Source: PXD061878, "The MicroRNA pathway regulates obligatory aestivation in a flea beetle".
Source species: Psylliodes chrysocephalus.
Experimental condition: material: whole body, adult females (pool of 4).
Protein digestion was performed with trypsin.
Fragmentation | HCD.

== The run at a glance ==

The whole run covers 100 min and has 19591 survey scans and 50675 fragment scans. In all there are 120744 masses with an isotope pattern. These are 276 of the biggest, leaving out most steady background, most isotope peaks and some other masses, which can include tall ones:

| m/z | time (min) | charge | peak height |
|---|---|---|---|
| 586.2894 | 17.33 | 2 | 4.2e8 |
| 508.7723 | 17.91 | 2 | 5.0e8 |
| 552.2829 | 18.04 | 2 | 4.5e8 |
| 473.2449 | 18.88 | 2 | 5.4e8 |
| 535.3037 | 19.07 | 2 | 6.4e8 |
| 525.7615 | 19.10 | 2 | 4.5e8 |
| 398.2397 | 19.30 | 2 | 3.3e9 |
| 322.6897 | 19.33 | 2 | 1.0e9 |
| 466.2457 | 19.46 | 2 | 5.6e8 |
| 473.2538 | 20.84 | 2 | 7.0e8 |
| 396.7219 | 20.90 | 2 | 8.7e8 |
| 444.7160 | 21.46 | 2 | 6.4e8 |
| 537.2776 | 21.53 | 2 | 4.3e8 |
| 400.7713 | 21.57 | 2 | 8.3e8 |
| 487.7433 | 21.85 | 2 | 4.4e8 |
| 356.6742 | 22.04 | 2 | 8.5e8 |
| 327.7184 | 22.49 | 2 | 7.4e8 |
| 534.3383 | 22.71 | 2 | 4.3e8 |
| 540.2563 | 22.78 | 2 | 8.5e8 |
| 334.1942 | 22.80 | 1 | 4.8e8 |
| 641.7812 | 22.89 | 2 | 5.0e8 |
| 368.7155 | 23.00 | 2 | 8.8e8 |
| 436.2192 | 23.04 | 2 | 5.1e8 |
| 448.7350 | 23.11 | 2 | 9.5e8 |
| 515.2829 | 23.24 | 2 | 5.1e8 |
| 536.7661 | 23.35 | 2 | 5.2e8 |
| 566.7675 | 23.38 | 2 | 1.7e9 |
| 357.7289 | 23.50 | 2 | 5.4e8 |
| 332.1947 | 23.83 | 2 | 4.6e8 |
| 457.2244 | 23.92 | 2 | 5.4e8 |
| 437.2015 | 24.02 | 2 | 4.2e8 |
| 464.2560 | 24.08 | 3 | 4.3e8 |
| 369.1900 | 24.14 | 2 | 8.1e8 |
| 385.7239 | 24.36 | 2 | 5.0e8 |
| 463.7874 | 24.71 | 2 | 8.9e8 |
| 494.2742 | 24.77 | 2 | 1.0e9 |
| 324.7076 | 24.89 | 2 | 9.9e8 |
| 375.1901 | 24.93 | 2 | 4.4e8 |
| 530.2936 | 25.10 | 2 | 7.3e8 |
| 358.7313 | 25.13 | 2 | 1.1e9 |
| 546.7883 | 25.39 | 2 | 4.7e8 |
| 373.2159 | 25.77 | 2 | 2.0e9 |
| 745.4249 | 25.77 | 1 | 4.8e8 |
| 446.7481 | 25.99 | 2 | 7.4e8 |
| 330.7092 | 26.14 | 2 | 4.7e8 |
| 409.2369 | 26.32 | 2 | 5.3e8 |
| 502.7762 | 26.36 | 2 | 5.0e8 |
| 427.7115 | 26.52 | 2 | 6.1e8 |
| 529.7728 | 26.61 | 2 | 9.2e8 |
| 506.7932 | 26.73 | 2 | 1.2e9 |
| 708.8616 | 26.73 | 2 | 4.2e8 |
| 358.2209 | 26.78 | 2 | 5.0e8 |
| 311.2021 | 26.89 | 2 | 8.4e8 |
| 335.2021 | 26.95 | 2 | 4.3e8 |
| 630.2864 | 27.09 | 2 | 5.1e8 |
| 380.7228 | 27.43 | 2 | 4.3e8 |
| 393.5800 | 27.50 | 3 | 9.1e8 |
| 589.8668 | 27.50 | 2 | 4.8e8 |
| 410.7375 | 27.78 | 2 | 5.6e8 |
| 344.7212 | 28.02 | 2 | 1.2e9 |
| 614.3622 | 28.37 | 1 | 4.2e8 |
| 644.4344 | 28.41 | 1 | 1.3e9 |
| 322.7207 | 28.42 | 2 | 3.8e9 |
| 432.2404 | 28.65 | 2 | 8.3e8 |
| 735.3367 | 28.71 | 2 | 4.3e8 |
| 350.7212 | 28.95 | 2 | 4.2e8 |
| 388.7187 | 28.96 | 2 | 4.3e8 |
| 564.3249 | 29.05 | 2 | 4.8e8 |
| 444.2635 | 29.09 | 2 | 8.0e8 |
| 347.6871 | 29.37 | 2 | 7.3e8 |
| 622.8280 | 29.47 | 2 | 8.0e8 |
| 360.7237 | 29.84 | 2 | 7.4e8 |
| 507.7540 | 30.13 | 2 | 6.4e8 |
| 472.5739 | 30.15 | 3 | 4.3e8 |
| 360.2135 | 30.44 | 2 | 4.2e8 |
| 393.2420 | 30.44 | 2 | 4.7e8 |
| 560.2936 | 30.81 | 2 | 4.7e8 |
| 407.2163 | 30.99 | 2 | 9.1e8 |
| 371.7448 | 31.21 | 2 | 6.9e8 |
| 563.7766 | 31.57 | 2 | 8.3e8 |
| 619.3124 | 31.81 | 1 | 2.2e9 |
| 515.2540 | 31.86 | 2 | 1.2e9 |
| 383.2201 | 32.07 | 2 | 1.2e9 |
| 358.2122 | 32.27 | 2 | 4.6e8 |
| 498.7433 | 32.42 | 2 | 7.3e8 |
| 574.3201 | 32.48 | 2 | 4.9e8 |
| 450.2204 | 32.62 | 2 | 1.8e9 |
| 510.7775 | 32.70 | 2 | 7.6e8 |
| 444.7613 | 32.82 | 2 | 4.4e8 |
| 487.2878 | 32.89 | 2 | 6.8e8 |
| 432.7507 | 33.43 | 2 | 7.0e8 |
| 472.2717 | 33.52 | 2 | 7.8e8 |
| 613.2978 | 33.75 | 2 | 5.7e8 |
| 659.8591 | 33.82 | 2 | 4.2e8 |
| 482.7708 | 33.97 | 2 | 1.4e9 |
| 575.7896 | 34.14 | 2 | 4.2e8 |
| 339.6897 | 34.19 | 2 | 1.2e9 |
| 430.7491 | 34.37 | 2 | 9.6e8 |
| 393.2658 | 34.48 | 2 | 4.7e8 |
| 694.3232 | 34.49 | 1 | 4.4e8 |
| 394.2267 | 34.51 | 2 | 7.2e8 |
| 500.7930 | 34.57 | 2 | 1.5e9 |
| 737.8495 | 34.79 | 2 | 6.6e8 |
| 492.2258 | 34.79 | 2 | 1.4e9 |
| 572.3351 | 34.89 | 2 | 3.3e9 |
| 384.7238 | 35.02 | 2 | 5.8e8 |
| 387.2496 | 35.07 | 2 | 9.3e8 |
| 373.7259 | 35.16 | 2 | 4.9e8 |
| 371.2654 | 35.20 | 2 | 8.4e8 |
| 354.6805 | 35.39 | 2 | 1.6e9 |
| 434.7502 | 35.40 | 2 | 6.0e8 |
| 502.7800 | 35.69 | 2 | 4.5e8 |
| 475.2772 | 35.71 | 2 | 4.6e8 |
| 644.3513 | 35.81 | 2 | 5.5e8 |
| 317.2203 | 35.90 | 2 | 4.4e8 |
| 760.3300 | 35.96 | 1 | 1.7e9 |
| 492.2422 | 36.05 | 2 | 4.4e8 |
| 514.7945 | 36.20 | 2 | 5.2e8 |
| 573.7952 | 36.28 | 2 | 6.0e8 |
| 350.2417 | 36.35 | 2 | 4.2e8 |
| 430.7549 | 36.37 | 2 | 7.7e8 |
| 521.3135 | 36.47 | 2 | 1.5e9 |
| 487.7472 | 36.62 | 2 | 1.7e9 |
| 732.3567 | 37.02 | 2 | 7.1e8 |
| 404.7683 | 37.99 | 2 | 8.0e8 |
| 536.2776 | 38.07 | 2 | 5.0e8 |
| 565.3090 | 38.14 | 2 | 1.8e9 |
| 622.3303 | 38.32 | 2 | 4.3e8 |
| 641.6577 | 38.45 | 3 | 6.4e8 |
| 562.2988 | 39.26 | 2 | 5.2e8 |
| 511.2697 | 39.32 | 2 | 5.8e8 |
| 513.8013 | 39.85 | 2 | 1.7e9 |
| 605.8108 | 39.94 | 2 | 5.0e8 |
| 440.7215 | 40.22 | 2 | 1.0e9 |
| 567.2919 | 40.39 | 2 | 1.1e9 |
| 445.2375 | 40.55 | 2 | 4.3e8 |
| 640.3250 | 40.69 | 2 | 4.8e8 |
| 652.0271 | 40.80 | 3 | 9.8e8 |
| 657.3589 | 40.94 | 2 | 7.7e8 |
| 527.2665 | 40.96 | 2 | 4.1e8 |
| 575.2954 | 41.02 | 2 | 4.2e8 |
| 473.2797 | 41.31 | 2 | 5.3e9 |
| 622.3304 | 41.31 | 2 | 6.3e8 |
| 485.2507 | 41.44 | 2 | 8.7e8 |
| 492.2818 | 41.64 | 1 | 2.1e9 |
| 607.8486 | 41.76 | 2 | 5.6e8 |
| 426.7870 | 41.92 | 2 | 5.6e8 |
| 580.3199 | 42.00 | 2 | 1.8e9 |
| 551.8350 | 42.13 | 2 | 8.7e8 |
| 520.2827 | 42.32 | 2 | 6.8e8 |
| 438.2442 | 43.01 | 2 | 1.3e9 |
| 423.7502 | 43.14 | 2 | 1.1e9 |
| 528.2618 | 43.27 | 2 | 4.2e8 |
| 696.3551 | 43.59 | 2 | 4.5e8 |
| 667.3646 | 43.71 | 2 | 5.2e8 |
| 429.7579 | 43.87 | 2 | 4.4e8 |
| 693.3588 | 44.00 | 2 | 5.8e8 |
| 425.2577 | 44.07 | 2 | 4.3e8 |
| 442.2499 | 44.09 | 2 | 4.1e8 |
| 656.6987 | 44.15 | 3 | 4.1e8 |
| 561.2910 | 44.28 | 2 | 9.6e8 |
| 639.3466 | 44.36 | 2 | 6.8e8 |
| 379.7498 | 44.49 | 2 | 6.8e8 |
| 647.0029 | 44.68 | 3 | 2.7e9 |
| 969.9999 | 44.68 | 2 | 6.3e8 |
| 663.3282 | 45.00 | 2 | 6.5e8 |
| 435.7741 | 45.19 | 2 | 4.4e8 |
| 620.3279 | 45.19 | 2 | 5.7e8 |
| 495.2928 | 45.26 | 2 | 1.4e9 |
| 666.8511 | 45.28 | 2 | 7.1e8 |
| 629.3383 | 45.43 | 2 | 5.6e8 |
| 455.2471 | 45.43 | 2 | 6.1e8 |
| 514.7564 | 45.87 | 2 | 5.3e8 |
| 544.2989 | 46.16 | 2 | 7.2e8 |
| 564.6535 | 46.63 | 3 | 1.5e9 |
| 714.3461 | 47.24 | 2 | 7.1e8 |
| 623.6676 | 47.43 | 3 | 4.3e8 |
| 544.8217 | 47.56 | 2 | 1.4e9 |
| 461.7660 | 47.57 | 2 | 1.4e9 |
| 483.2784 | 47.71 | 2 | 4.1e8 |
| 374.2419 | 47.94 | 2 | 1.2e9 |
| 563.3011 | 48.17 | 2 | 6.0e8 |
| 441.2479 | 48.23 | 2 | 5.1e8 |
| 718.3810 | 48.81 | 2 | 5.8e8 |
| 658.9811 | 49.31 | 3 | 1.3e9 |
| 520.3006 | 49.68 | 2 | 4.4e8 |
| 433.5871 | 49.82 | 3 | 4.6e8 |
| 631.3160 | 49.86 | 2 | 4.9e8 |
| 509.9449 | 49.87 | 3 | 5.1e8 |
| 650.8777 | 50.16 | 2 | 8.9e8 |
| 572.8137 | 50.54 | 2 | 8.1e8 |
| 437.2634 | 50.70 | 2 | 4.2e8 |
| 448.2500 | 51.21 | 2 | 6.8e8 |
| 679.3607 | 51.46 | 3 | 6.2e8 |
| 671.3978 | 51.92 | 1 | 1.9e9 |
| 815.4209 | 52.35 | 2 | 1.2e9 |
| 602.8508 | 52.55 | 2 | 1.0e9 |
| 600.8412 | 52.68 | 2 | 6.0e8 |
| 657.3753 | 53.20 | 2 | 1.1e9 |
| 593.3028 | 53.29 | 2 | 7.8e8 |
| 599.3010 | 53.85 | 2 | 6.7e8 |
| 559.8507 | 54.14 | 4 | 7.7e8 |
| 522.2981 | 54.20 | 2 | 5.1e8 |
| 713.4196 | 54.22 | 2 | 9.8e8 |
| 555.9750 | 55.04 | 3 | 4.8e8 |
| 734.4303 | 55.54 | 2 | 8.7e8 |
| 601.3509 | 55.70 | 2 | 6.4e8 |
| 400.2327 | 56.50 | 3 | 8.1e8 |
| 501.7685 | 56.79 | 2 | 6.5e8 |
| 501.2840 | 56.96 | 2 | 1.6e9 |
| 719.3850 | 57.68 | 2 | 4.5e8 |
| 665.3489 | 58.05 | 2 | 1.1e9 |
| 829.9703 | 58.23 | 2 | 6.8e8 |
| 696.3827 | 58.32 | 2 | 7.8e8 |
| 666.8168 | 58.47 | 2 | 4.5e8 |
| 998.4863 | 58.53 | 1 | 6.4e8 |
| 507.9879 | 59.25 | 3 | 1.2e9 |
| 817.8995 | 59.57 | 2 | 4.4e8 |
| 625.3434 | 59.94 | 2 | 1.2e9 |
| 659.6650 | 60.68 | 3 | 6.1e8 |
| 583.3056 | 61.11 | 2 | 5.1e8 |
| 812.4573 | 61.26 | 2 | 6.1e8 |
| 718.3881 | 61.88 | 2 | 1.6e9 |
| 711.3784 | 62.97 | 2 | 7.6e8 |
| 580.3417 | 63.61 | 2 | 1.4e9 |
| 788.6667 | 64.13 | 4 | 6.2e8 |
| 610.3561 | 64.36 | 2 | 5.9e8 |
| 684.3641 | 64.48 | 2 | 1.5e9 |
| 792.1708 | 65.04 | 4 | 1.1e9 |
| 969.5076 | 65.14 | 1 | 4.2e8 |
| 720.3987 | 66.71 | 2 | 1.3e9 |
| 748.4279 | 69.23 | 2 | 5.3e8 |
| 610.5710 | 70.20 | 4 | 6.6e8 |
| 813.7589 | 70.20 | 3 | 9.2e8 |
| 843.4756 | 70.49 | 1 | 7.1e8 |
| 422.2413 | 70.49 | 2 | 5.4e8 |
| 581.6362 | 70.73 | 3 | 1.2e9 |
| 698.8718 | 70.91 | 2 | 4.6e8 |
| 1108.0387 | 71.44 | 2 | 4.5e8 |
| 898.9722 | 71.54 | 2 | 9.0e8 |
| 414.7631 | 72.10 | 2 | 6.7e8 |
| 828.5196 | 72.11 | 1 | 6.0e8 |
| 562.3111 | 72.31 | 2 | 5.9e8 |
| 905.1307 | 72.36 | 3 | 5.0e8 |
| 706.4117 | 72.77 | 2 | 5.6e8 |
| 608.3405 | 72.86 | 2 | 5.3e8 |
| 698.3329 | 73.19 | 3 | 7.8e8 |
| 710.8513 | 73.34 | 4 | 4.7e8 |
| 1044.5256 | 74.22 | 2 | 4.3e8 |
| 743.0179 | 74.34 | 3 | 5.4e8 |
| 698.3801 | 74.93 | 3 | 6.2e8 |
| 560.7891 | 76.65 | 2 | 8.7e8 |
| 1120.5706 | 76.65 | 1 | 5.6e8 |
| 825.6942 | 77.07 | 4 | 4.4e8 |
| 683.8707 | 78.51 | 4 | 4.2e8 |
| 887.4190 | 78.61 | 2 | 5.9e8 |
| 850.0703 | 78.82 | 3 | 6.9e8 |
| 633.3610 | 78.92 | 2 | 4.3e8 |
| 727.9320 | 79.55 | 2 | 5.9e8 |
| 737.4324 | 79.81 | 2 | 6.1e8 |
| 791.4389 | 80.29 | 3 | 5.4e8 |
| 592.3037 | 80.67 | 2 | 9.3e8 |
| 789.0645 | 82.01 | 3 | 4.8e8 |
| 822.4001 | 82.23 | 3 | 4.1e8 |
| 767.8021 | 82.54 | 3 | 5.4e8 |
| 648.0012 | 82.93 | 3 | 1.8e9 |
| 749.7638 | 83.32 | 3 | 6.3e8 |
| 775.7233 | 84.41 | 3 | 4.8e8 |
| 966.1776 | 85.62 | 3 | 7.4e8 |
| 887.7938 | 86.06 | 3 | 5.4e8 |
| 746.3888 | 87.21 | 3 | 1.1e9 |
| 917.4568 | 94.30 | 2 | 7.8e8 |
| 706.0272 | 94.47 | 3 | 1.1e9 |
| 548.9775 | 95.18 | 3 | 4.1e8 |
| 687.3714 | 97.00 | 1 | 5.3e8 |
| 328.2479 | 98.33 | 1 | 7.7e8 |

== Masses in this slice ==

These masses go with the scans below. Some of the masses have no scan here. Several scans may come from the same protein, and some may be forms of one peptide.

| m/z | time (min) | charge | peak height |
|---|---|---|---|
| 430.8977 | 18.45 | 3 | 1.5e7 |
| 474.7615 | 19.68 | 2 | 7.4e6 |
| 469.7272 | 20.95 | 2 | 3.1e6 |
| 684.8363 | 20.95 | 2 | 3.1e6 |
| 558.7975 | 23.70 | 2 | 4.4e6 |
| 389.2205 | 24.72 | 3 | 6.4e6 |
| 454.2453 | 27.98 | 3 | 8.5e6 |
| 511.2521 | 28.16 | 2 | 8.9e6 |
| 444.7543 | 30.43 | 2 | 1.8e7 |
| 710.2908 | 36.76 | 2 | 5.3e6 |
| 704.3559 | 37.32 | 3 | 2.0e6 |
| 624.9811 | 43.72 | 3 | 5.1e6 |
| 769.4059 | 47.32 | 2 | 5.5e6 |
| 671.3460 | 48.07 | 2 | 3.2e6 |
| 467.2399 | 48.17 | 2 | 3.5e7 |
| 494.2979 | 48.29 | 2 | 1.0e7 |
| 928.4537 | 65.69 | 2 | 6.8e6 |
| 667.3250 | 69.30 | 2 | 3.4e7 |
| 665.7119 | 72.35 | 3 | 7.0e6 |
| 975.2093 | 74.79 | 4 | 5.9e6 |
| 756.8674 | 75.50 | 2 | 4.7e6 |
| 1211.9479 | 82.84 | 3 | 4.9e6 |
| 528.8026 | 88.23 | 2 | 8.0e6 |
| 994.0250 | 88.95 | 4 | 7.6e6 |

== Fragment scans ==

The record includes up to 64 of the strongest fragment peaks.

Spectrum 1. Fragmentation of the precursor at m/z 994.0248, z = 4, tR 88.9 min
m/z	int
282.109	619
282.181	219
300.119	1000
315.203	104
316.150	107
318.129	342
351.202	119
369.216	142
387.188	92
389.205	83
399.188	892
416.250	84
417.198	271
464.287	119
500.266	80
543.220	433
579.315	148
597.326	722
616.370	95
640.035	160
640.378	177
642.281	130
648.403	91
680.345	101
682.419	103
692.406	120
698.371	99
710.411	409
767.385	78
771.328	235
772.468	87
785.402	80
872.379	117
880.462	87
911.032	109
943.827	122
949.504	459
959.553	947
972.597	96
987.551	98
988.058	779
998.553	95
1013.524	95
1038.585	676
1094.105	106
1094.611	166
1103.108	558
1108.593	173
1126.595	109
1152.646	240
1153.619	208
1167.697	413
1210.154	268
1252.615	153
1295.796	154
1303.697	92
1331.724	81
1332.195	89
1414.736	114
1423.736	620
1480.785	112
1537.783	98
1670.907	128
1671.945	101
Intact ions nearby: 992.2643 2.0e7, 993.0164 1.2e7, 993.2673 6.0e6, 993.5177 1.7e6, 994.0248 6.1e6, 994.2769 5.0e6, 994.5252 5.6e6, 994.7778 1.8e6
Peak assignments: 282.181 is int. PIA, 300.119 is b3-H2O, 315.203 is y3, 316.150 is int. SID, 318.129 is b3, 369.216 is int. PIAS, 387.188 is int. ASID, 389.205 is a4, 399.188 is b4-H2O, 416.250 is y4, 417.198 is b4, 543.220 is int. PSGWD, 597.326 is int. PIASID, 616.370 is y6, 640.035 is y18+++, 648.403 is y12++, 698.371 is b7, 767.385 is b8-H2O, 785.402 is b8, 911.032 is y17++, 949.504 is y27+++, 959.553 is y18++, 988.058 is y19++, 1013.524 is b10, 1038.585 is y20++, 1094.105 is y21-H2O++, 1094.611 is y21-NH3++, 1103.108 is y21++, 1108.593 is b11-H2O, 1126.595 is b11, 1152.646 is y22++, 1153.619 is y33+++, 1167.697 is y11, 1210.154 is y23++, 1295.796 is y12, 1331.724 is y25++, 1414.736 is y27-H2O++, 1423.736 is y27++, 1537.783 is y29++
Top hit: DTTVPIASIDIPSGWDVETGPPEDAIKPDLLISLTAPK via the M+1 peak, probability 99%

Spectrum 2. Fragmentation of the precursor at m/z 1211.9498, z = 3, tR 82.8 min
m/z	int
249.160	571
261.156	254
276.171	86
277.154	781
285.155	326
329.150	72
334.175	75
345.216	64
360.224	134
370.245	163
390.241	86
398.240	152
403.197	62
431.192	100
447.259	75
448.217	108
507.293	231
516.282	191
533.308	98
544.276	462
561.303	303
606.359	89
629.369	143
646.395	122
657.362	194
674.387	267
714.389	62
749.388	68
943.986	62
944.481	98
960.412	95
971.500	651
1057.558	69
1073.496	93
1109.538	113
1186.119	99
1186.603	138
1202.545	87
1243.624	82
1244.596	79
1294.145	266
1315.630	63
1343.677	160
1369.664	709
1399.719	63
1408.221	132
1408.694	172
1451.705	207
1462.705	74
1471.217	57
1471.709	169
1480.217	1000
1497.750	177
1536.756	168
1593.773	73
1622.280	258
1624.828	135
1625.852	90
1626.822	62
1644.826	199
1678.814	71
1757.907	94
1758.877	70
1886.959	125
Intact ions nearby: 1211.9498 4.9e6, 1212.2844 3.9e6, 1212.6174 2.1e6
Peak assignments: 249.160 is a2, 261.156 is y2, 276.171 is int. FK, 277.154 is b2, 285.155 is int. IGN, 334.175 is int. YIG, 360.224 is y3, 390.241 is b3, 398.240 is int. IGNI, 447.259 is b4, 448.217 is int. YIGN, 507.293 is y4, 533.308 is a5, 544.276 is b5-NH3, 561.303 is b5, 606.359 is y5, 646.395 is a6, 657.362 is b6-NH3, 674.387 is b6, 714.389 is b7-NH3, 749.388 is y13++, 943.986 is y16++, 944.481 is y16++ iso1, 1109.538 is y10, 1186.119 is y20++, 1243.624 is y21++, 1244.596 is b12-H2O, 1294.145 is y22++, 1343.677 is y23++, 1369.664 is y12, 1408.221 is y24++, 1451.705 is y25++, 1471.217 is y26-H2O++, 1471.709 is y26-NH3++, 1480.217 is y26++, 1497.750 is y13, 1536.756 is y27++, 1593.773 is y28++, 1622.280 is y29++, 1626.822 is y14-H2O, 1644.826 is y14, 1678.814 is y30++, 1757.907 is y15, 1886.959 is y16
Top hit: LYIGNIGSEVTDEELIEIFKPYGETSEVFVNK via the M+1 peak, probability 99%

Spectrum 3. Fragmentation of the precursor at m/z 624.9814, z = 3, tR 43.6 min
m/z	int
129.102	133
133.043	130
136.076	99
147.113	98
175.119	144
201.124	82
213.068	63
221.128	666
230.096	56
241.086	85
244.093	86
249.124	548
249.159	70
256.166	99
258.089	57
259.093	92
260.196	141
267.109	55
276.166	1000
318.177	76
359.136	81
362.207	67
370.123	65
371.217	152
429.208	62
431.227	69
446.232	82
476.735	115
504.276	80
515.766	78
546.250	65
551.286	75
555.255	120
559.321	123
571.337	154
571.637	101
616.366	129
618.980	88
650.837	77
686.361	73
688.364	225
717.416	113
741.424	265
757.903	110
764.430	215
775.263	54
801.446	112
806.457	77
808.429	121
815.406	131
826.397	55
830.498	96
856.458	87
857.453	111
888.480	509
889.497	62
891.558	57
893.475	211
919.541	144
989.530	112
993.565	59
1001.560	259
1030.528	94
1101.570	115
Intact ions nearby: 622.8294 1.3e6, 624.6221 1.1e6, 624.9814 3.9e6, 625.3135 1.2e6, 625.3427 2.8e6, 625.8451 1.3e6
Peak assignments: 133.043 is a1, 175.119 is y1, 230.096 is a2, 258.089 is b2, 276.166 is y2, 359.136 is b3, 504.276 is y4, 515.766 is y8++, 546.250 is b10-H2O++, 551.286 is y9++, 555.255 is b10++, 571.637 is y15+++, 618.980 is prec-H2O+++, 757.903 is y13++, 764.430 is y6, 808.429 is y14++, 893.475 is y7, 1030.528 is y8, 1101.570 is y9
Top hit: C[+57.0215]PTSNLVAHEFIIDTR, probability 99%

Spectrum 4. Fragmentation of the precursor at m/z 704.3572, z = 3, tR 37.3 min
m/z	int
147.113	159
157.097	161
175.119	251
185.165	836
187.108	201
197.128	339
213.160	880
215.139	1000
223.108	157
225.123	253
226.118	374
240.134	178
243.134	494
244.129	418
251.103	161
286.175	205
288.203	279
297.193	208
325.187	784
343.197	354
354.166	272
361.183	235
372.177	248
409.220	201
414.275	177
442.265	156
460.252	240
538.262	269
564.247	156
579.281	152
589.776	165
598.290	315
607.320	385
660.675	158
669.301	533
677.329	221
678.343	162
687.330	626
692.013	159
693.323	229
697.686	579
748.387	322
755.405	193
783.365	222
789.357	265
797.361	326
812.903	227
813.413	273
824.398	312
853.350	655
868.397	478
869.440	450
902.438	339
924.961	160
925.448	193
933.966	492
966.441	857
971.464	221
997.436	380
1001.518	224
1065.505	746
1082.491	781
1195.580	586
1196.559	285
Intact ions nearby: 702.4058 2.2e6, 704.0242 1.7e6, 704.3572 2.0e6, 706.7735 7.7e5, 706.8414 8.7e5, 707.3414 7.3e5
Peak assignments: 175.119 is y1, 215.139 is a2, 225.123 is b2-H2O, 243.134 is b2, 354.166 is b3-H2O, 372.177 is b3, 409.220 is y3, 442.265 is int. KLEA, 538.262 is y4, 660.675 is y16+++, 669.301 is y5, 697.686 is prec-H2O+++, 748.387 is y12++, 797.361 is y6, 812.903 is y13++, 868.397 is y7, 869.440 is y14++, 924.961 is y15-H2O++, 925.448 is y15-NH3++, 933.966 is y15++, 997.436 is y8
Top hit: ELELEKEKLEAQMEYAR via the M+2 peak, probability 99%

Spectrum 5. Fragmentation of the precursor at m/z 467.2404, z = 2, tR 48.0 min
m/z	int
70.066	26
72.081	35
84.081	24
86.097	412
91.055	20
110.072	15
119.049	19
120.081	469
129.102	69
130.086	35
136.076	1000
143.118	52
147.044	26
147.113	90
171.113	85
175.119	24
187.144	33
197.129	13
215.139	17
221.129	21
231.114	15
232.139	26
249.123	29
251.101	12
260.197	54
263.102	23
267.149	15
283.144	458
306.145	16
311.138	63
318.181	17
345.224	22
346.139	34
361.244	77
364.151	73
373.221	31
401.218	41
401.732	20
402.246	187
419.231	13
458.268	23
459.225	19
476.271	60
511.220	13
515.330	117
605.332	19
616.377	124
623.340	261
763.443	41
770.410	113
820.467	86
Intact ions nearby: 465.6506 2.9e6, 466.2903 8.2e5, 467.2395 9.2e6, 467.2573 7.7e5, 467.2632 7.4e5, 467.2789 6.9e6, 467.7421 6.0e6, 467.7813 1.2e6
Peak assignments: 84.081 is imm. K-NH3, 86.097 is imm. L/I, 120.081 is imm. F, 129.102 is y1-H2O, 130.086 is y1-NH3, 136.076 is imm. Y, 147.113 is y1, 187.144 is int. TL-CO, 197.129 is int. TL-H2O, 215.139 is int. TL, 260.197 is y2, 263.102 is int. FD, 283.144 is a2, 311.138 is b2, 346.139 is int. FDT-H2O, 361.244 is y3, 364.151 is int. FDT, 476.271 is y4, 511.220 is int. FFDT, 605.332 is y5-H2O, 623.340 is y5, 770.410 is y6
Top hit: YFFDTLK, probability 99%

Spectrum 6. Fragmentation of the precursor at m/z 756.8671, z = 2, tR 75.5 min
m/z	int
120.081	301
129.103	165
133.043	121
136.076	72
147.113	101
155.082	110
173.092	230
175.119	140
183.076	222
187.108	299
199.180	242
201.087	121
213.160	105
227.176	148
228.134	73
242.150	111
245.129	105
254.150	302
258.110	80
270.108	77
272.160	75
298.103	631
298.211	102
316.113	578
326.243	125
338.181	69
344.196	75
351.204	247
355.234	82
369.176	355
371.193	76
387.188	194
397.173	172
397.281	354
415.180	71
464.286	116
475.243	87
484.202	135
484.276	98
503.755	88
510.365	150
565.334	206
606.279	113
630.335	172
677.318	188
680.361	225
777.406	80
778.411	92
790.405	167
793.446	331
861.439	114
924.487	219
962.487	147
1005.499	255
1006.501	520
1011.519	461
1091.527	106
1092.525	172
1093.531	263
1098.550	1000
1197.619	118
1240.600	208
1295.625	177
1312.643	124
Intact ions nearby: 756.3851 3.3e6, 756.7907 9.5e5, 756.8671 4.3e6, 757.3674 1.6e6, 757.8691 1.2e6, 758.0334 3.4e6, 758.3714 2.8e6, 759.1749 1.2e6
Peak assignments: 120.081 is imm. F, 129.103 is y1-H2O, 147.113 is y1, 173.092 is a2, 183.076 is b2-H2O, 187.108 is int. VS, 201.087 is b2, 254.150 is int. TLG-H2O, 272.160 is int. TLG, 298.103 is b3-H2O, 316.113 is b3, 351.204 is y3, 387.188 is a4, 397.173 is b4-H2O, 415.180 is b4, 464.286 is y4, 484.202 is b5-H2O, 565.334 is y5, 680.361 is y6, 793.446 is y7, 924.487 is y8, 1011.519 is y9, 1098.550 is y10, 1197.619 is y11, 1295.625 is y12-NH3, 1312.643 is y12
Top hit: EADVSSMLDTLGFK, probability 99%
Further peaks fit a co-eluting peptide: ILQEIENSNKPFVAAIQGSC[+57.0215]LGLGFETALAMHYR/5 at m/z 756.39, with 175.119 is y1, 227.176 is b2, 338.181 is y2, 355.234 is b3, 475.243 is y3, 484.276 is b4, 606.279 is y4, 677.318 is y5, 790.405 is y6, 861.439 is y7, 962.487 is y8, 1091.527 is y9

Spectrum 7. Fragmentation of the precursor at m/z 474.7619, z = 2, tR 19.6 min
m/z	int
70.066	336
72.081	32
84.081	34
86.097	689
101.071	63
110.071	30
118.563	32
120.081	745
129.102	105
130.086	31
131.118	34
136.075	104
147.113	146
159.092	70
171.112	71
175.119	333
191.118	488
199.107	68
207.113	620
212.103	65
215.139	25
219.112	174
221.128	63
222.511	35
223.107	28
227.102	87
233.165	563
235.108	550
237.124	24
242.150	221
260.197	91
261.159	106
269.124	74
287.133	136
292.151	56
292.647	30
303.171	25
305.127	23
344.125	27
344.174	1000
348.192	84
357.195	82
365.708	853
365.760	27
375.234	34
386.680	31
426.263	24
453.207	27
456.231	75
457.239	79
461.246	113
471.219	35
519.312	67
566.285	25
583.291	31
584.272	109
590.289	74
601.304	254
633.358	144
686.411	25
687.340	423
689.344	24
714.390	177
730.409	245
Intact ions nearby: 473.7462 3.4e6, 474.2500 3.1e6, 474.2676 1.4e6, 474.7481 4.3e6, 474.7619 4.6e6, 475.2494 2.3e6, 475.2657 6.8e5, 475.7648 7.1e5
Peak assignments: 70.066 is imm. P, 84.081 is imm. K-NH3, 86.097 is imm. L/I, 120.081 is imm. F, 129.102 is y1-H2O, 130.086 is y1-NH3, 147.113 is y1, 191.118 is a2, 219.112 is b2, 260.197 is y2, 357.195 is y7-NH3++, 365.708 is y7++, 471.219 is int. PNSAT, 519.312 is y5, 633.358 is y6, 730.409 is y7
Top hit: FAPNSATIK, probability 75%; other, probability 25%

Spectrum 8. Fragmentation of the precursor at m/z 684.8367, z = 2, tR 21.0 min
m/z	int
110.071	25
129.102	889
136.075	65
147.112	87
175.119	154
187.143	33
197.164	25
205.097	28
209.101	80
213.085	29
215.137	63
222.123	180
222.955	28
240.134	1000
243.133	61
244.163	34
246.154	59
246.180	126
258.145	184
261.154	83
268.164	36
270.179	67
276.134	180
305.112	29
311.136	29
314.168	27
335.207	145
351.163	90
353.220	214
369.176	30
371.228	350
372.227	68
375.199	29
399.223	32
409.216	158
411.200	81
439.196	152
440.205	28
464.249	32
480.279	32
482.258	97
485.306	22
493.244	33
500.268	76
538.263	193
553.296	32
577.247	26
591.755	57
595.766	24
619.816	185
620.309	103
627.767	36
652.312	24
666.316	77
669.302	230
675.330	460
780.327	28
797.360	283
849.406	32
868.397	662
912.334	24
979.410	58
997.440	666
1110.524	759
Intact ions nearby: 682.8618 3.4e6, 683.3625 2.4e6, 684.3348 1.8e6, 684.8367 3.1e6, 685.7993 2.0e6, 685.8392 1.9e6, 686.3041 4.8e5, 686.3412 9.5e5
Peak assignments: 136.075 is imm. Y, 175.119 is y1, 215.137 is int. LE-CO, 240.134 is b2-H2O, 243.133 is int. LE, 246.154 is y2, 258.145 is b2, 353.220 is b3-H2O, 371.228 is b3, 409.216 is y3, 482.258 is b4-H2O, 500.268 is b4, 538.263 is y4, 553.296 is b5-H2O, 619.816 is y10++, 669.302 is y5, 675.330 is prec-H2O++, 780.327 is y6-NH3, 797.360 is y6, 868.397 is y7, 997.440 is y8, 1110.524 is y9
Top hit: EKLEAQMEYAR via the M+1 peak, probability 99%

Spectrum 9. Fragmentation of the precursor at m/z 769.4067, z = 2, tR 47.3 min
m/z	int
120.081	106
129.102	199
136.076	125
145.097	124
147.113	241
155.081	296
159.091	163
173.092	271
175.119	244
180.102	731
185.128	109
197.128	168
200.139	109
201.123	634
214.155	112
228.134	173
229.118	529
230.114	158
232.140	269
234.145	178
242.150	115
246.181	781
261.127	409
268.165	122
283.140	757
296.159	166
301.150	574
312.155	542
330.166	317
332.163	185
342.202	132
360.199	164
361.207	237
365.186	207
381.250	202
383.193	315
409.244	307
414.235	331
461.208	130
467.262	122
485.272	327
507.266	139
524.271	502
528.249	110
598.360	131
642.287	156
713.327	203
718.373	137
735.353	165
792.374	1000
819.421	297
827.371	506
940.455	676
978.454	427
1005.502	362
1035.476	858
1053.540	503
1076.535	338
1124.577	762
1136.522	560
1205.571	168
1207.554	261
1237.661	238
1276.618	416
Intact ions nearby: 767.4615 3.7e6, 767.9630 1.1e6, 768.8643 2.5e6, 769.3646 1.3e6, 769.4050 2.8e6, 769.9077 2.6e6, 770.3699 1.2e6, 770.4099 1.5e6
Peak assignments: 129.102 is y1-H2O, 136.076 is imm. Y, 145.097 is a2, 147.113 is y1, 155.081 is b2-H2O, 173.092 is b2, 234.145 is y2, 283.140 is b3-H2O, 301.150 is b3, 365.186 is y3, 414.235 is b4, 467.262 is b5-H2O, 485.272 is b5, 528.249 is y4, 598.360 is b6, 642.287 is y5, 713.327 is y6, 827.371 is y7, 940.455 is y8, 1053.540 is y9, 1124.577 is y10, 1237.661 is y11
Top hit: ATQIAILNANYMSK, probability 99%

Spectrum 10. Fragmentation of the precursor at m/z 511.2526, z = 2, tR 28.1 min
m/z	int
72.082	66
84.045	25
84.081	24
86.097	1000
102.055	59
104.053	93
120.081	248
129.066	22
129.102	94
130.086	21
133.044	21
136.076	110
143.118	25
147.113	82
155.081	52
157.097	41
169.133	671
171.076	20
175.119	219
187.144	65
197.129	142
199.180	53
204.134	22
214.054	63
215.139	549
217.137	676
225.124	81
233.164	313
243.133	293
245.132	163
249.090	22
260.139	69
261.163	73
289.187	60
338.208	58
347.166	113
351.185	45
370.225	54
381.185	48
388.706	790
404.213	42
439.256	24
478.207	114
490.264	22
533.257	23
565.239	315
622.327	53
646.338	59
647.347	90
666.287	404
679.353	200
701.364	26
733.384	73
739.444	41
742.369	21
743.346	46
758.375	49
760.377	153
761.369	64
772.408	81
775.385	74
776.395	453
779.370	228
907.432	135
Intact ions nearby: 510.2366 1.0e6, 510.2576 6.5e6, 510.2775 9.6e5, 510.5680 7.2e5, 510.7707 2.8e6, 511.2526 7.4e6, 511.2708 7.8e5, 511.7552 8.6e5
Peak assignments: 84.045 is imm. E-H2O, 86.097 is imm. L/I, 102.055 is a1, 104.053 is imm. M, 175.119 is y1, 215.139 is a2, 225.124 is b2-H2O, 243.133 is b2, 338.208 is b3-H2O, 347.166 is y3, 381.185 is y7-H2O++, 439.256 is b4-H2O, 478.207 is y4, 565.239 is y5, 666.287 is y6, 779.370 is y7
Top hit: ELLTSMGDR, probability 99%
Further peaks fit a co-eluting peptide: LMELEDAAK/2 at m/z 510.26, with 147.113 is y1, 245.132 is b2, 289.187 is y3, 404.213 is y4, 533.257 is y5, 646.338 is y6, 775.385 is y7

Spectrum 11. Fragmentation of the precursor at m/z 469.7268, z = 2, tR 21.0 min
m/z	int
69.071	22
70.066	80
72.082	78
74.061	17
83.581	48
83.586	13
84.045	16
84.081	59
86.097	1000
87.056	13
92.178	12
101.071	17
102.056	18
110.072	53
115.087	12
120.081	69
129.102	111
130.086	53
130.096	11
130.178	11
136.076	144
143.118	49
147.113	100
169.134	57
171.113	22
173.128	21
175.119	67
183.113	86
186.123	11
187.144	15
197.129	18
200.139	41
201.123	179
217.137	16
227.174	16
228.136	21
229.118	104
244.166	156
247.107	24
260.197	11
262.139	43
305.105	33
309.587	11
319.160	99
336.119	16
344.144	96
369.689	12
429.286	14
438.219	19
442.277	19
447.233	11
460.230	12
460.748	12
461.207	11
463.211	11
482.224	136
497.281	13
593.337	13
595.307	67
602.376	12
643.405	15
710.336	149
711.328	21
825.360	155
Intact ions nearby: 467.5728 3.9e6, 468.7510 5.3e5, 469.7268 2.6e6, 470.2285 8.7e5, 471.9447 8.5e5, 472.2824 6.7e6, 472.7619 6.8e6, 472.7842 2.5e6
Peak assignments: 84.081 is imm. K-NH3, 86.097 is imm. L/I, 129.102 is y1-H2O, 130.086 is y1-NH3, 136.076 is imm. Y, 147.113 is y1, 201.123 is a2, 229.118 is b2, 262.139 is y2, 319.160 is y3, 336.119 is int. YGD, 344.144 is b3, 482.224 is y4, 595.307 is y5, 710.336 is y6, 825.360 is y7
Top hit: IDDIYGDK, probability 99%

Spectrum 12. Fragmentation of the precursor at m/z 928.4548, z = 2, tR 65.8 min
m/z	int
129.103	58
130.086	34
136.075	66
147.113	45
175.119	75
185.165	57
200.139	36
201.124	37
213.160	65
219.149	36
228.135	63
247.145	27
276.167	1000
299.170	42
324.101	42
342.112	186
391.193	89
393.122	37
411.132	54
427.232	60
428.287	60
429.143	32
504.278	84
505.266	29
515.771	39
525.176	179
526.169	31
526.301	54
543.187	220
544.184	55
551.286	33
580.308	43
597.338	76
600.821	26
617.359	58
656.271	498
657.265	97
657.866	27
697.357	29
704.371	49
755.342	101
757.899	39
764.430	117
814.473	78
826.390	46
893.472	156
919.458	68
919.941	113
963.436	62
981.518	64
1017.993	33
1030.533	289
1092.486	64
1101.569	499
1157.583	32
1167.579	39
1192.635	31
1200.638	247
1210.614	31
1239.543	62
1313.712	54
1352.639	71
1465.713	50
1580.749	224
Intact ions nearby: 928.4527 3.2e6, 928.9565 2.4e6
Relative to scan 3, this peptide measures about 17.03 Da lighter. The peaks in common include scan 3's y4, y6, y7, y8, y8++, y9, y9++ and y13++. Moved by the same mass: scan 3's b3 to 342.112.
Peak assignments: 175.119 is y1, 185.165 is int. LV-CO, 200.139 is int. NL-CO, 213.160 is int. LV, 228.135 is int. NL, 276.167 is y2, 324.101 is b3-H2O, 342.112 is b3, 391.193 is y3, 411.132 is b4-H2O, 429.143 is b4, 504.278 is y4, 515.771 is y8++, 525.176 is b5-H2O, 543.187 is b5, 551.286 is y9++, 600.821 is y10++, 617.359 is y5, 656.271 is b6, 755.342 is b7, 757.899 is y13++, 764.430 is y6, 893.472 is y7, 919.458 is prec-H2O++, 919.941 is prec-NH3++, 963.436 is b9, 1030.533 is y8, 1092.486 is b10, 1101.569 is y9, 1200.638 is y10, 1239.543 is b11, 1313.712 is y11, 1352.639 is b12, 1465.713 is b13, 1580.749 is b14
Top hit: C[+39.9949]PTSNLVAHEFIIDTR, probability 70%; other, probability 30%

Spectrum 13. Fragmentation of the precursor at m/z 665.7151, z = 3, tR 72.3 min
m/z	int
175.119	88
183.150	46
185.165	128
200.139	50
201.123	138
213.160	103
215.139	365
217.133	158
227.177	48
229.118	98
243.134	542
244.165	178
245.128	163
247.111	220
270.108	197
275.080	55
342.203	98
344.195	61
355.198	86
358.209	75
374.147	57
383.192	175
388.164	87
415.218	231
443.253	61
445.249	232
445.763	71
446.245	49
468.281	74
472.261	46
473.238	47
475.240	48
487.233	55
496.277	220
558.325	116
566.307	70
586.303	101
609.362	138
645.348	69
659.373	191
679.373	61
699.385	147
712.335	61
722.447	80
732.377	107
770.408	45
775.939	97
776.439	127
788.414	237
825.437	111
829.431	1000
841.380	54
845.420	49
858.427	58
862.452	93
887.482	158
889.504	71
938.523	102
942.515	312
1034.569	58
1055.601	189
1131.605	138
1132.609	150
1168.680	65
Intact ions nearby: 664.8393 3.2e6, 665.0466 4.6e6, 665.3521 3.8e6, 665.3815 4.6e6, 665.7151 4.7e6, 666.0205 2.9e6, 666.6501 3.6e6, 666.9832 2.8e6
Peak assignments: 175.119 is y1, 201.123 is int. VT, 215.139 is a2, 227.177 is int. LL, 229.118 is int. EV, 243.134 is b2, 270.108 is int. PGD, 342.203 is b3, 355.198 is int. VTPG, 383.192 is int. PGDL, 415.218 is y7++, 443.253 is b4, 475.240 is y3, 496.277 is int. PGDLL, 609.362 is int. PGDLLI, 645.348 is y5, 659.373 is prec-NH3+++, 732.377 is y6, 775.939 is y14++, 776.439 is y14++ iso1, 825.437 is b8, 829.431 is y7, 938.523 is b9, 942.515 is y8, 1055.601 is y9, 1168.680 is y10
Top hit: IEVTPGDLLILPSGIYHR via the M+2 peak, probability 90%

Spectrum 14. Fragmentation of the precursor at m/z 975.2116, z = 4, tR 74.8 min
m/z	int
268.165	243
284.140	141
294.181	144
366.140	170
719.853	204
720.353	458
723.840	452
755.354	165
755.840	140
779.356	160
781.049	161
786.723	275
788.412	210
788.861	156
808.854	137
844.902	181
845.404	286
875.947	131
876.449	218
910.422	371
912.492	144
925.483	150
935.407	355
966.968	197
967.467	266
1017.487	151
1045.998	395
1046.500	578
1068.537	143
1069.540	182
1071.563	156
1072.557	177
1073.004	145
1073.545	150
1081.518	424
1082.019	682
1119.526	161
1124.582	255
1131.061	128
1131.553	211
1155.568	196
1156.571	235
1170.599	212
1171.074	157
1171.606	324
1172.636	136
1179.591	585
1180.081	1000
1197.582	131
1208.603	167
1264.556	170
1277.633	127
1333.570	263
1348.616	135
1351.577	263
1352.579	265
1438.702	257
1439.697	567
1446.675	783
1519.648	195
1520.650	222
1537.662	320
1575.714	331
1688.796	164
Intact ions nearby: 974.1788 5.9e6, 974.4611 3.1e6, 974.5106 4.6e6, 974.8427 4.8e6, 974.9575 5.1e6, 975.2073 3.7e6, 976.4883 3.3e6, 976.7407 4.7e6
Peak assignments: 268.165 is int. PVA, 284.140 is int. WP, 723.840 is y12++, 779.356 is y13-H2O++, 786.723 is y21+++, 808.854 is b14-H2O++, 844.902 is y14++, 845.404 is y14++ iso1, 910.422 is y15++, 935.407 is b8, 966.968 is y16++, 967.467 is y16++ iso1, 1017.487 is y17++, 1045.998 is y18++, 1046.500 is y18++ iso1, 1073.004 is y19-NH3++, 1081.518 is y19++, 1082.019 is y19++ iso1, 1119.526 is y9, 1131.061 is y20++, 1171.074 is y21-NH3++, 1179.591 is y21++, 1264.556 is b11, 1333.570 is b12-H2O, 1351.577 is b12, 1352.579 is b12 iso1, 1446.675 is y12, 1519.648 is b13-H2O, 1520.650 is b13-H2O iso1, 1537.662 is b13, 1575.714 is y13, 1688.796 is y14
Top hit: LMDYGFHAPTMSWPVAGTLMIEPTESEDKQELDR via the M+3 peak, probability 90%

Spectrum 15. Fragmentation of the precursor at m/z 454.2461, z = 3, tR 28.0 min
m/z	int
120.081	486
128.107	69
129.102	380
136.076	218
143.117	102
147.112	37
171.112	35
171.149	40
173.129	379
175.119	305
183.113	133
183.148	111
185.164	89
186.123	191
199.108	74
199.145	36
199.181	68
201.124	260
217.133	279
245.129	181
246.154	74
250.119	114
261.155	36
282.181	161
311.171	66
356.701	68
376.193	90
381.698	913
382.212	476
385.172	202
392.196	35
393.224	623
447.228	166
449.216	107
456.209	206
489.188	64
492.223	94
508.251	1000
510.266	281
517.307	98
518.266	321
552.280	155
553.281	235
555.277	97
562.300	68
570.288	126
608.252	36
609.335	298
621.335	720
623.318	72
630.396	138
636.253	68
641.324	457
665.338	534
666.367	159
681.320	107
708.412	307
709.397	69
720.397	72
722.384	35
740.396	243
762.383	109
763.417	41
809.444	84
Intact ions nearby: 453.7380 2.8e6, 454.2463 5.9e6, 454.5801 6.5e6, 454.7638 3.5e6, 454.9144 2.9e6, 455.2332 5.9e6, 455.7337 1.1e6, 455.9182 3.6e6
Peak assignments: 120.081 is imm. F, 175.119 is y1, 186.123 is b2, 246.154 is y2, 311.171 is y5++, 385.172 is int. PTGE, 393.224 is y3, 456.209 is int. PTGEA, 508.251 is y4, 552.280 is b6-H2O, 555.277 is int. PTGEAV, 570.288 is b6, 621.335 is y5, 623.318 is b7-H2O, 641.324 is b7, 720.397 is y6, 722.384 is b8-H2O, 740.396 is b8
Top hit: GKPTGEAVIDFAR, probability 99%
Further peaks fit a co-eluting peptide: FPFAANSR/2 at m/z 455.23, with 245.129 is b2, 376.193 is y3, 392.196 is b3, 447.228 is y4, 518.266 is y5, 665.338 is y6

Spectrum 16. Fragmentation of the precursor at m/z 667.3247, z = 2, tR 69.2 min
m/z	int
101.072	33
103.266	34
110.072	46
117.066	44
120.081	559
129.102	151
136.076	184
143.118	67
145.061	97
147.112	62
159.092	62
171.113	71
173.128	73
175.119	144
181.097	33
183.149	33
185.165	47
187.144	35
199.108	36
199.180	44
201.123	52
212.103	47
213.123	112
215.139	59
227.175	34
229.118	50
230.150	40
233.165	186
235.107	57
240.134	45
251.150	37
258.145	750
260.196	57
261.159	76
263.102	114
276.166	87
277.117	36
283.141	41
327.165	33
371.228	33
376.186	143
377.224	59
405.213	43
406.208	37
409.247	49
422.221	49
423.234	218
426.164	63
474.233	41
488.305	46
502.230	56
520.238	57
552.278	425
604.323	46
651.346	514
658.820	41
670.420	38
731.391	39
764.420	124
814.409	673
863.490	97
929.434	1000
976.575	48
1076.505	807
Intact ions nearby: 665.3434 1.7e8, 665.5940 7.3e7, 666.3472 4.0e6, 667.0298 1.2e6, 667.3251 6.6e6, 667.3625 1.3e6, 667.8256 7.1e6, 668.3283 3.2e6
Peak assignments: 117.066 is a2, 120.081 is imm. F, 136.076 is imm. Y, 143.118 is int. GL-CO, 145.061 is b2, 171.113 is int. GL, 175.119 is y1, 201.123 is int. VE-CO, 229.118 is int. VE, 230.150 is a3, 233.165 is int. LF-CO, 235.107 is int. FD-CO, 240.134 is b3-H2O, 258.145 is b3, 261.159 is int. LF, 263.102 is int. FD, 276.166 is y2, 277.117 is int. EF, 376.186 is int. LFD, 405.213 is b4, 406.208 is y3-NH3, 423.234 is y3, 426.164 is int. FDY, 502.230 is b5-H2O, 520.238 is b5, 552.278 is y4, 651.346 is y5, 814.409 is y6, 929.434 is y7, 1076.505 is y8
Top hit: SGLFDYVEFTR, probability 99%

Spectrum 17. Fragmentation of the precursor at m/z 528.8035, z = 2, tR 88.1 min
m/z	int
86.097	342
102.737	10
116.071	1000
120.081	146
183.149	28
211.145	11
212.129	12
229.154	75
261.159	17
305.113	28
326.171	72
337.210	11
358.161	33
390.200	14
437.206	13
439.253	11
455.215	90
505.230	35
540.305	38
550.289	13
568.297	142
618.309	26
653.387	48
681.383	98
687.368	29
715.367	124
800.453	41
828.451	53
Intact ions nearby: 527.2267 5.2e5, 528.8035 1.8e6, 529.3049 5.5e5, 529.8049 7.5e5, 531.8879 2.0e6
Peak assignments: 86.097 is imm. L/I, 116.071 is y1, 120.081 is imm. F, 183.149 is a2, 211.145 is b2, 229.154 is y2, 261.159 is int. LF, 326.171 is int. PLD, 358.161 is int. LDE, 390.200 is int. ELF, 439.253 is b4, 455.215 is int. PLDE, 505.230 is int. DELF, 540.305 is a5, 550.289 is b5-H2O, 568.297 is b5, 653.387 is a6, 681.383 is b6, 715.367 is y6-H2O, 800.453 is a7, 828.451 is b7
Top hit: IPLDELFLP, probability 90%

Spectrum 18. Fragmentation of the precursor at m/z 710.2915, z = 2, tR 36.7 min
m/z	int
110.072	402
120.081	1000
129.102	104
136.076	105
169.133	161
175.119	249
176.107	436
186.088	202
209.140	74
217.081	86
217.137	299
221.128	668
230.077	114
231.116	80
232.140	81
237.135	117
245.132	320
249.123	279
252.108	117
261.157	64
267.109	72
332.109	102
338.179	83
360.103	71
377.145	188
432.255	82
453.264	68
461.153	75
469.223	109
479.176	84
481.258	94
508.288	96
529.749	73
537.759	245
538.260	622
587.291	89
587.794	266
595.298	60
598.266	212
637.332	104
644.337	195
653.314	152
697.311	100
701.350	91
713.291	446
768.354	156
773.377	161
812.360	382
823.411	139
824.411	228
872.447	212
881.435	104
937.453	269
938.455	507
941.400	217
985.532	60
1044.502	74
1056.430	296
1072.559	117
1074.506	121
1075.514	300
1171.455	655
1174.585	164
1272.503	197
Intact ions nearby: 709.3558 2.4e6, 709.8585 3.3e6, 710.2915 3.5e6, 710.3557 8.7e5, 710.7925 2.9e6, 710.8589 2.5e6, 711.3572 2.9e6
Peak assignments: 120.081 is imm. F, 136.076 is imm. Y, 175.119 is y1, 221.128 is a2, 249.123 is b2, 332.109 is int. TDD, 338.179 is y2, 360.103 is int. DDE, 461.153 is int. TDDE, 469.223 is y3, 479.176 is b4, 598.266 is y4, 713.291 is y5, 812.360 is y6, 941.400 is y7, 1056.430 is y8, 1171.455 is y9, 1272.503 is y10
Top hit: FTDDEVDEMYR, probability 99%
Further peaks fit a co-eluting peptide: LMVHNWEYLGR/2 at m/z 709.36, with 232.140 is y2, 245.132 is b2, 481.258 is b4, 508.288 is y4, 595.298 is b5, 637.332 is y5, 823.411 is y6, 937.453 is y7, 1074.506 is y8

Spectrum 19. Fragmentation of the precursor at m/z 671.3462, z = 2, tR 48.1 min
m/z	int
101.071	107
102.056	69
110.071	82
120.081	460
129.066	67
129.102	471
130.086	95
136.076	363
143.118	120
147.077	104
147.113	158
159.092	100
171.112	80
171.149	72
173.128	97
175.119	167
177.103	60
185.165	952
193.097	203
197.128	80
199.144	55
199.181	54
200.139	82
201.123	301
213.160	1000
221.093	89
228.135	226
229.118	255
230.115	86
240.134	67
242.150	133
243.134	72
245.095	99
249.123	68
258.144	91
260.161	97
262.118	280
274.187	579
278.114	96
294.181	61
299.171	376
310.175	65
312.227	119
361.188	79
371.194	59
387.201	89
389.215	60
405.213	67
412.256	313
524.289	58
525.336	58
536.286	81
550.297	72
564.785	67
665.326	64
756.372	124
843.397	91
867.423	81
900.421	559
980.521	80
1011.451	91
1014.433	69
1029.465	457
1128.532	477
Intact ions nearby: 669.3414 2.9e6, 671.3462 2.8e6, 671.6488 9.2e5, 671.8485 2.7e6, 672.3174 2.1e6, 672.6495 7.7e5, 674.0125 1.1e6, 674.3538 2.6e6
Peak assignments: 102.056 is imm. E, 120.081 is imm. F, 136.076 is imm. Y, 171.149 is int. VV-CO, 175.119 is y1, 185.165 is a2, 193.097 is int. GY-CO, 199.144 is int. VV, 201.123 is int. VE-CO, 213.160 is b2, 221.093 is int. GY, 229.118 is int. VE, 274.187 is y2, 312.227 is b3, 389.215 is y3, 536.286 is y4, 756.372 is y6, 843.397 is y7, 900.421 is y8, 1011.451 is y9-H2O, 1029.465 is y9, 1128.532 is y10
Top hit: LVVEGSGYFDVR via the M+1 peak, probability 99%

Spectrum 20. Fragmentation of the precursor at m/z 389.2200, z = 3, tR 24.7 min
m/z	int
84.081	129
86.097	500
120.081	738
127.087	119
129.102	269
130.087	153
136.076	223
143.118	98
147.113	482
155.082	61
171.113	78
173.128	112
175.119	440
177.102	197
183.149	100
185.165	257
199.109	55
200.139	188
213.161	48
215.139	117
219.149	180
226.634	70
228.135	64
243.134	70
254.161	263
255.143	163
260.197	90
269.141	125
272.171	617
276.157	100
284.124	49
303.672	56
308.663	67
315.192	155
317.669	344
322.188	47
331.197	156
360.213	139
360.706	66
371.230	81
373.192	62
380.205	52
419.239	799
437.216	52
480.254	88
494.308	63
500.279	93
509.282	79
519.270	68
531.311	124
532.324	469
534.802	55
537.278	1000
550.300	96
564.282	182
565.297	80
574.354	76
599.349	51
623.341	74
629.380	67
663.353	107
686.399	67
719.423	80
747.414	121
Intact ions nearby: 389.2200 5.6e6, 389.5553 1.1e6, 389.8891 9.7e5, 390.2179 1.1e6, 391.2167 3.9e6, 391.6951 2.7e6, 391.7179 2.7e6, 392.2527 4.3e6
Peak assignments: 86.097 is imm. L/I, 120.081 is imm. F, 127.087 is int. GP-CO, 155.082 is int. GP, 175.119 is y1, 254.161 is b2, 255.143 is y2-NH3, 269.141 is b5++, 272.171 is y2, 284.124 is int. PEG, 308.663 is b6-H2O++, 315.192 is y5++, 317.669 is b6++, 419.239 is y3, 480.254 is b4, 509.282 is a5, 519.270 is b5-H2O, 532.324 is y4, 534.802 is y9++, 537.278 is b5, 629.380 is y5, 686.399 is y6, 719.423 is a7, 747.414 is b7
Top hit: PRPEGPLFPR, probability 99%

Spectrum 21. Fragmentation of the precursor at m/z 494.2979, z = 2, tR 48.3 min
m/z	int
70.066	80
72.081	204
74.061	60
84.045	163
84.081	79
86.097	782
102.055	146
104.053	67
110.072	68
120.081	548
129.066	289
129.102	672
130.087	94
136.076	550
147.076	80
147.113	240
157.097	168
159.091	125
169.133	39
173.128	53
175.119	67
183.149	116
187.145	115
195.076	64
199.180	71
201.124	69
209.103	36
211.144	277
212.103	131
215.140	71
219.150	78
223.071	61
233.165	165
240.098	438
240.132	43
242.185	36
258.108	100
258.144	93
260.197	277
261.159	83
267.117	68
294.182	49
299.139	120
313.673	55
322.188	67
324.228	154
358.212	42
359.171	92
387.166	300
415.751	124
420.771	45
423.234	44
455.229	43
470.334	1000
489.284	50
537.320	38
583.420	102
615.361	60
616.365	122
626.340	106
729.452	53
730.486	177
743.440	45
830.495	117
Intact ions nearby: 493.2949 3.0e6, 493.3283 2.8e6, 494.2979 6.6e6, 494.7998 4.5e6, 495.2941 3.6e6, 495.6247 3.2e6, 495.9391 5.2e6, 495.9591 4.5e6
Peak assignments: 70.066 is imm. P, 84.045 is imm. E-H2O, 84.081 is imm. K-NH3, 86.097 is imm. L/I, 102.055 is a1, 120.081 is imm. F, 129.102 is y1-H2O, 130.087 is y1-NH3, 147.113 is y1, 183.149 is int. IP-CO, 211.144 is int. IP, 233.165 is int. FI-CO, 240.098 is b2-H2O, 242.185 is y2-H2O, 258.108 is b2, 260.197 is y2, 261.159 is int. FI, 324.228 is int. IPI, 358.212 is int. FIP, 387.166 is b3-H2O, 470.334 is y4, 583.420 is y5, 730.486 is y6
Top hit: EQFIPIIK, probability 99%

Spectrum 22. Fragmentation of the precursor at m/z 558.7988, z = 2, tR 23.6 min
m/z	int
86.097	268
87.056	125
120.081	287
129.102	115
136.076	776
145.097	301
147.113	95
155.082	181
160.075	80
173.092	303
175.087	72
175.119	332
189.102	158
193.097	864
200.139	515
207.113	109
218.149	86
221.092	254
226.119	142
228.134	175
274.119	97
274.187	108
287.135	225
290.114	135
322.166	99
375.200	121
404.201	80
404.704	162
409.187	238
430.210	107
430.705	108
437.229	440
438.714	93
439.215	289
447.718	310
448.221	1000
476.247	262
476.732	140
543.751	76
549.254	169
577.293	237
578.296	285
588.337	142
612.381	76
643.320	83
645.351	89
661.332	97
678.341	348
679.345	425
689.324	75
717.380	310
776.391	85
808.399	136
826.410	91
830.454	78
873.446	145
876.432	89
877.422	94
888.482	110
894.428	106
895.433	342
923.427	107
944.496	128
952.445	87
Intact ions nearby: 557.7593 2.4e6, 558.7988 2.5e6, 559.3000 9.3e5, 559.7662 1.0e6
Peak assignments: 86.097 is imm. L/I, 87.056 is imm. N, 129.102 is y1-H2O, 145.097 is a2, 147.113 is y1, 155.082 is b2-H2O, 173.092 is b2, 200.139 is y2-H2O, 218.149 is y2, 287.135 is b3, 588.337 is y6, 717.380 is y7, 830.454 is y8, 944.496 is y9
Top hit: TANIEAADIAK, probability 99%

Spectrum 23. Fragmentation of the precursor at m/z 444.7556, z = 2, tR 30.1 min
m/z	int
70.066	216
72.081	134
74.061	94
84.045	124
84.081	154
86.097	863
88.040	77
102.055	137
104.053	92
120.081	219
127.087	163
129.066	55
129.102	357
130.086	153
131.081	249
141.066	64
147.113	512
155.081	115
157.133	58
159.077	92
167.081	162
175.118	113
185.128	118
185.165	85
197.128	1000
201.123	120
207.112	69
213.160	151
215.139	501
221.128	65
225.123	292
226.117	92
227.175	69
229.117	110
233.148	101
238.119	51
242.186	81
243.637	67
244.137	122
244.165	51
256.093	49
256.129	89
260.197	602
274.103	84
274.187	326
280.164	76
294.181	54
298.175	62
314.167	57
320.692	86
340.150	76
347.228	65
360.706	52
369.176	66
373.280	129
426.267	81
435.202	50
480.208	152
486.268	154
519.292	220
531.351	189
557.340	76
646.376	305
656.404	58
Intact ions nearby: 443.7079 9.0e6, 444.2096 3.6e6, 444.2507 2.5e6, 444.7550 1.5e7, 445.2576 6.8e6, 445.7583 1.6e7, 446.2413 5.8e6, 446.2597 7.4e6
Peak assignments: 74.061 is imm. T, 84.045 is imm. E-H2O, 84.081 is imm. K-NH3, 86.097 is imm. L/I, 88.040 is imm. D, 102.055 is a1, 129.102 is y1-H2O, 130.086 is y1-NH3, 147.113 is y1, 215.139 is a2, 225.123 is b2-H2O, 242.186 is y2-H2O, 256.093 is int. DGT-H2O, 260.197 is y2, 274.103 is int. DGT, 340.150 is b3-H2O, 373.280 is y3, 531.351 is y5, 646.376 is y6
Top hit: ELDGTILK, probability 90%

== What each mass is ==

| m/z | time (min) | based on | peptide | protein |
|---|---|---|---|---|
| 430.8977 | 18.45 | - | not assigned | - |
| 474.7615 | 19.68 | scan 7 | FAPNSATIK (uncertain) | Uncharacterized protein (A0A9P0GB91), if the peptide is right |
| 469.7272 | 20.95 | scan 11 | IDDIYGDK | Glycine cleavage system P protein (A0A9P0GHQ2) |
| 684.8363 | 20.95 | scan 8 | EKLEAQMEYAR via the M+1 peak | Uncharacterized protein (A0A9P0GB91) |
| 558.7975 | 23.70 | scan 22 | TANIEAADIAK | Glycine cleavage system P protein (A0A9P0GHQ2) |
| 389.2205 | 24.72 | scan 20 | PRPEGPLFPR | Glycine cleavage system P protein (A0A9P0GHQ2) |
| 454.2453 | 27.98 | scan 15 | GKPTGEAVIDFAR | Uncharacterized protein (A0A9P0GB91) |
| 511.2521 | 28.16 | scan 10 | ELLTSMGDR | EF-hand domain-containing protein (A0A9P0CJL1) |
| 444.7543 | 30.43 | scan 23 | ELDGTILK | Uncharacterized protein (A0A9P0GB91) |
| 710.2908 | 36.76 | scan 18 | FTDDEVDEMYR | EF-hand domain-containing protein (A0A9P0CJL1) |
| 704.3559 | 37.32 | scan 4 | ELELEKEKLEAQMEYAR via the M+2 peak | Uncharacterized protein (A0A9P0GB91) |
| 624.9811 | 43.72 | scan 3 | C[+57.0215]PTSNLVAHEFIIDTR | Glycine cleavage system P protein (A0A9P0GHQ2) |
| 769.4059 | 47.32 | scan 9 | ATQIAILNANYMSK | Glycine cleavage system P protein (A0A9P0GHQ2) |
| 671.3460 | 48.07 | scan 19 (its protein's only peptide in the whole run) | LVVEGSGYFDVR via the M+1 peak | Acireductone dioxygenase (A0A9P0GEC4) (rests on one peptide) |
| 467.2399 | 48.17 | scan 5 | YFFDTLK | Glycine cleavage system P protein (A0A9P0GHQ2) |
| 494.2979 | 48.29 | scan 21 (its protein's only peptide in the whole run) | EQFIPIIK | NAD(P)H-hydrate epimerase (A0A9P0CRE9) (rests on one peptide) |
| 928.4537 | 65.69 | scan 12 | C[+39.9949]PTSNLVAHEFIIDTR (uncertain) | Glycine cleavage system P protein (A0A9P0GHQ2), if the peptide is right |
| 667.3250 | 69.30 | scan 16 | SGLFDYVEFTR | EF-hand domain-containing protein (A0A9P0CJL1) |
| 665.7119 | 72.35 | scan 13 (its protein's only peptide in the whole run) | IEVTPGDLLILPSGIYHR via the M+2 peak | Acireductone dioxygenase (A0A9P0GEC4) (rests on one peptide) |
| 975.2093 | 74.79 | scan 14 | LMDYGFHAPTMSWPVAGTLMIEPTESEDKQELDR via the M+3 peak | Glycine cleavage system P protein (A0A9P0GHQ2) |
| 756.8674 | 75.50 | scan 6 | EADVSSMLDTLGFK | Glycine cleavage system P protein (A0A9P0GHQ2) |
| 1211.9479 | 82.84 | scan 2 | LYIGNIGSEVTDEELIEIFKPYGETSEVFVNK via the M+1 peak | Uncharacterized protein (A0A9P0GB91) |
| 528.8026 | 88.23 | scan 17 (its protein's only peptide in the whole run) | IPLDELFLP | Uncharacterized protein (A0A9P0D2N5) (rests on one peptide) |
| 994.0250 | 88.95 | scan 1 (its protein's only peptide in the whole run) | DTTVPIASIDIPSGWDVETGPPEDAIKPDLLISLTAPK via the M+1 peak | NAD(P)H-hydrate epimerase (A0A9P0CRE9) (rests on one peptide) |

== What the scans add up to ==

- Scans 1 and 21: 2 peptides of NAD(P)H-hydrate epimerase (PSYICH_LOCUS5399, A0A9P0CRE9). These scans cover residues 161-168 and 172-209 of its 258 residues.
- Scans 2, 4, 8, 15 and 23: 5 peptides of Uncharacterized protein (PSYICH_LOCUS4319, A0A9P0GB91). These scans cover residues 447-478, 499-506, 556-568 and 660-676 of its 836 residues. Scan 7 may belong here too.
- Scans 3, 5, 6, 9, 11, 14, 20 and 22: 8 peptides of Glycine cleavage system P protein (PSYICH_LOCUS14010, A0A9P0GHQ2). These scans cover residues 23-32, 45-58, 406-412, 801-814, 826-841, 846-856, 858-891 and 962-969 of its 984 residues. Scan 12 may belong here too.
- Scans 10, 16 and 18: 3 peptides of EF-hand domain-containing protein (PSYICH_LOCUS3255, A0A9P0CJL1). These scans cover residues 127-146 and 152-162 of its 174 residues.
- Scans 13 and 19: 2 peptides of Acireductone dioxygenase (PSYICH_LOCUS12705, A0A9P0GEC4). These scans cover residues 96-107 and 116-133 of its 183 residues.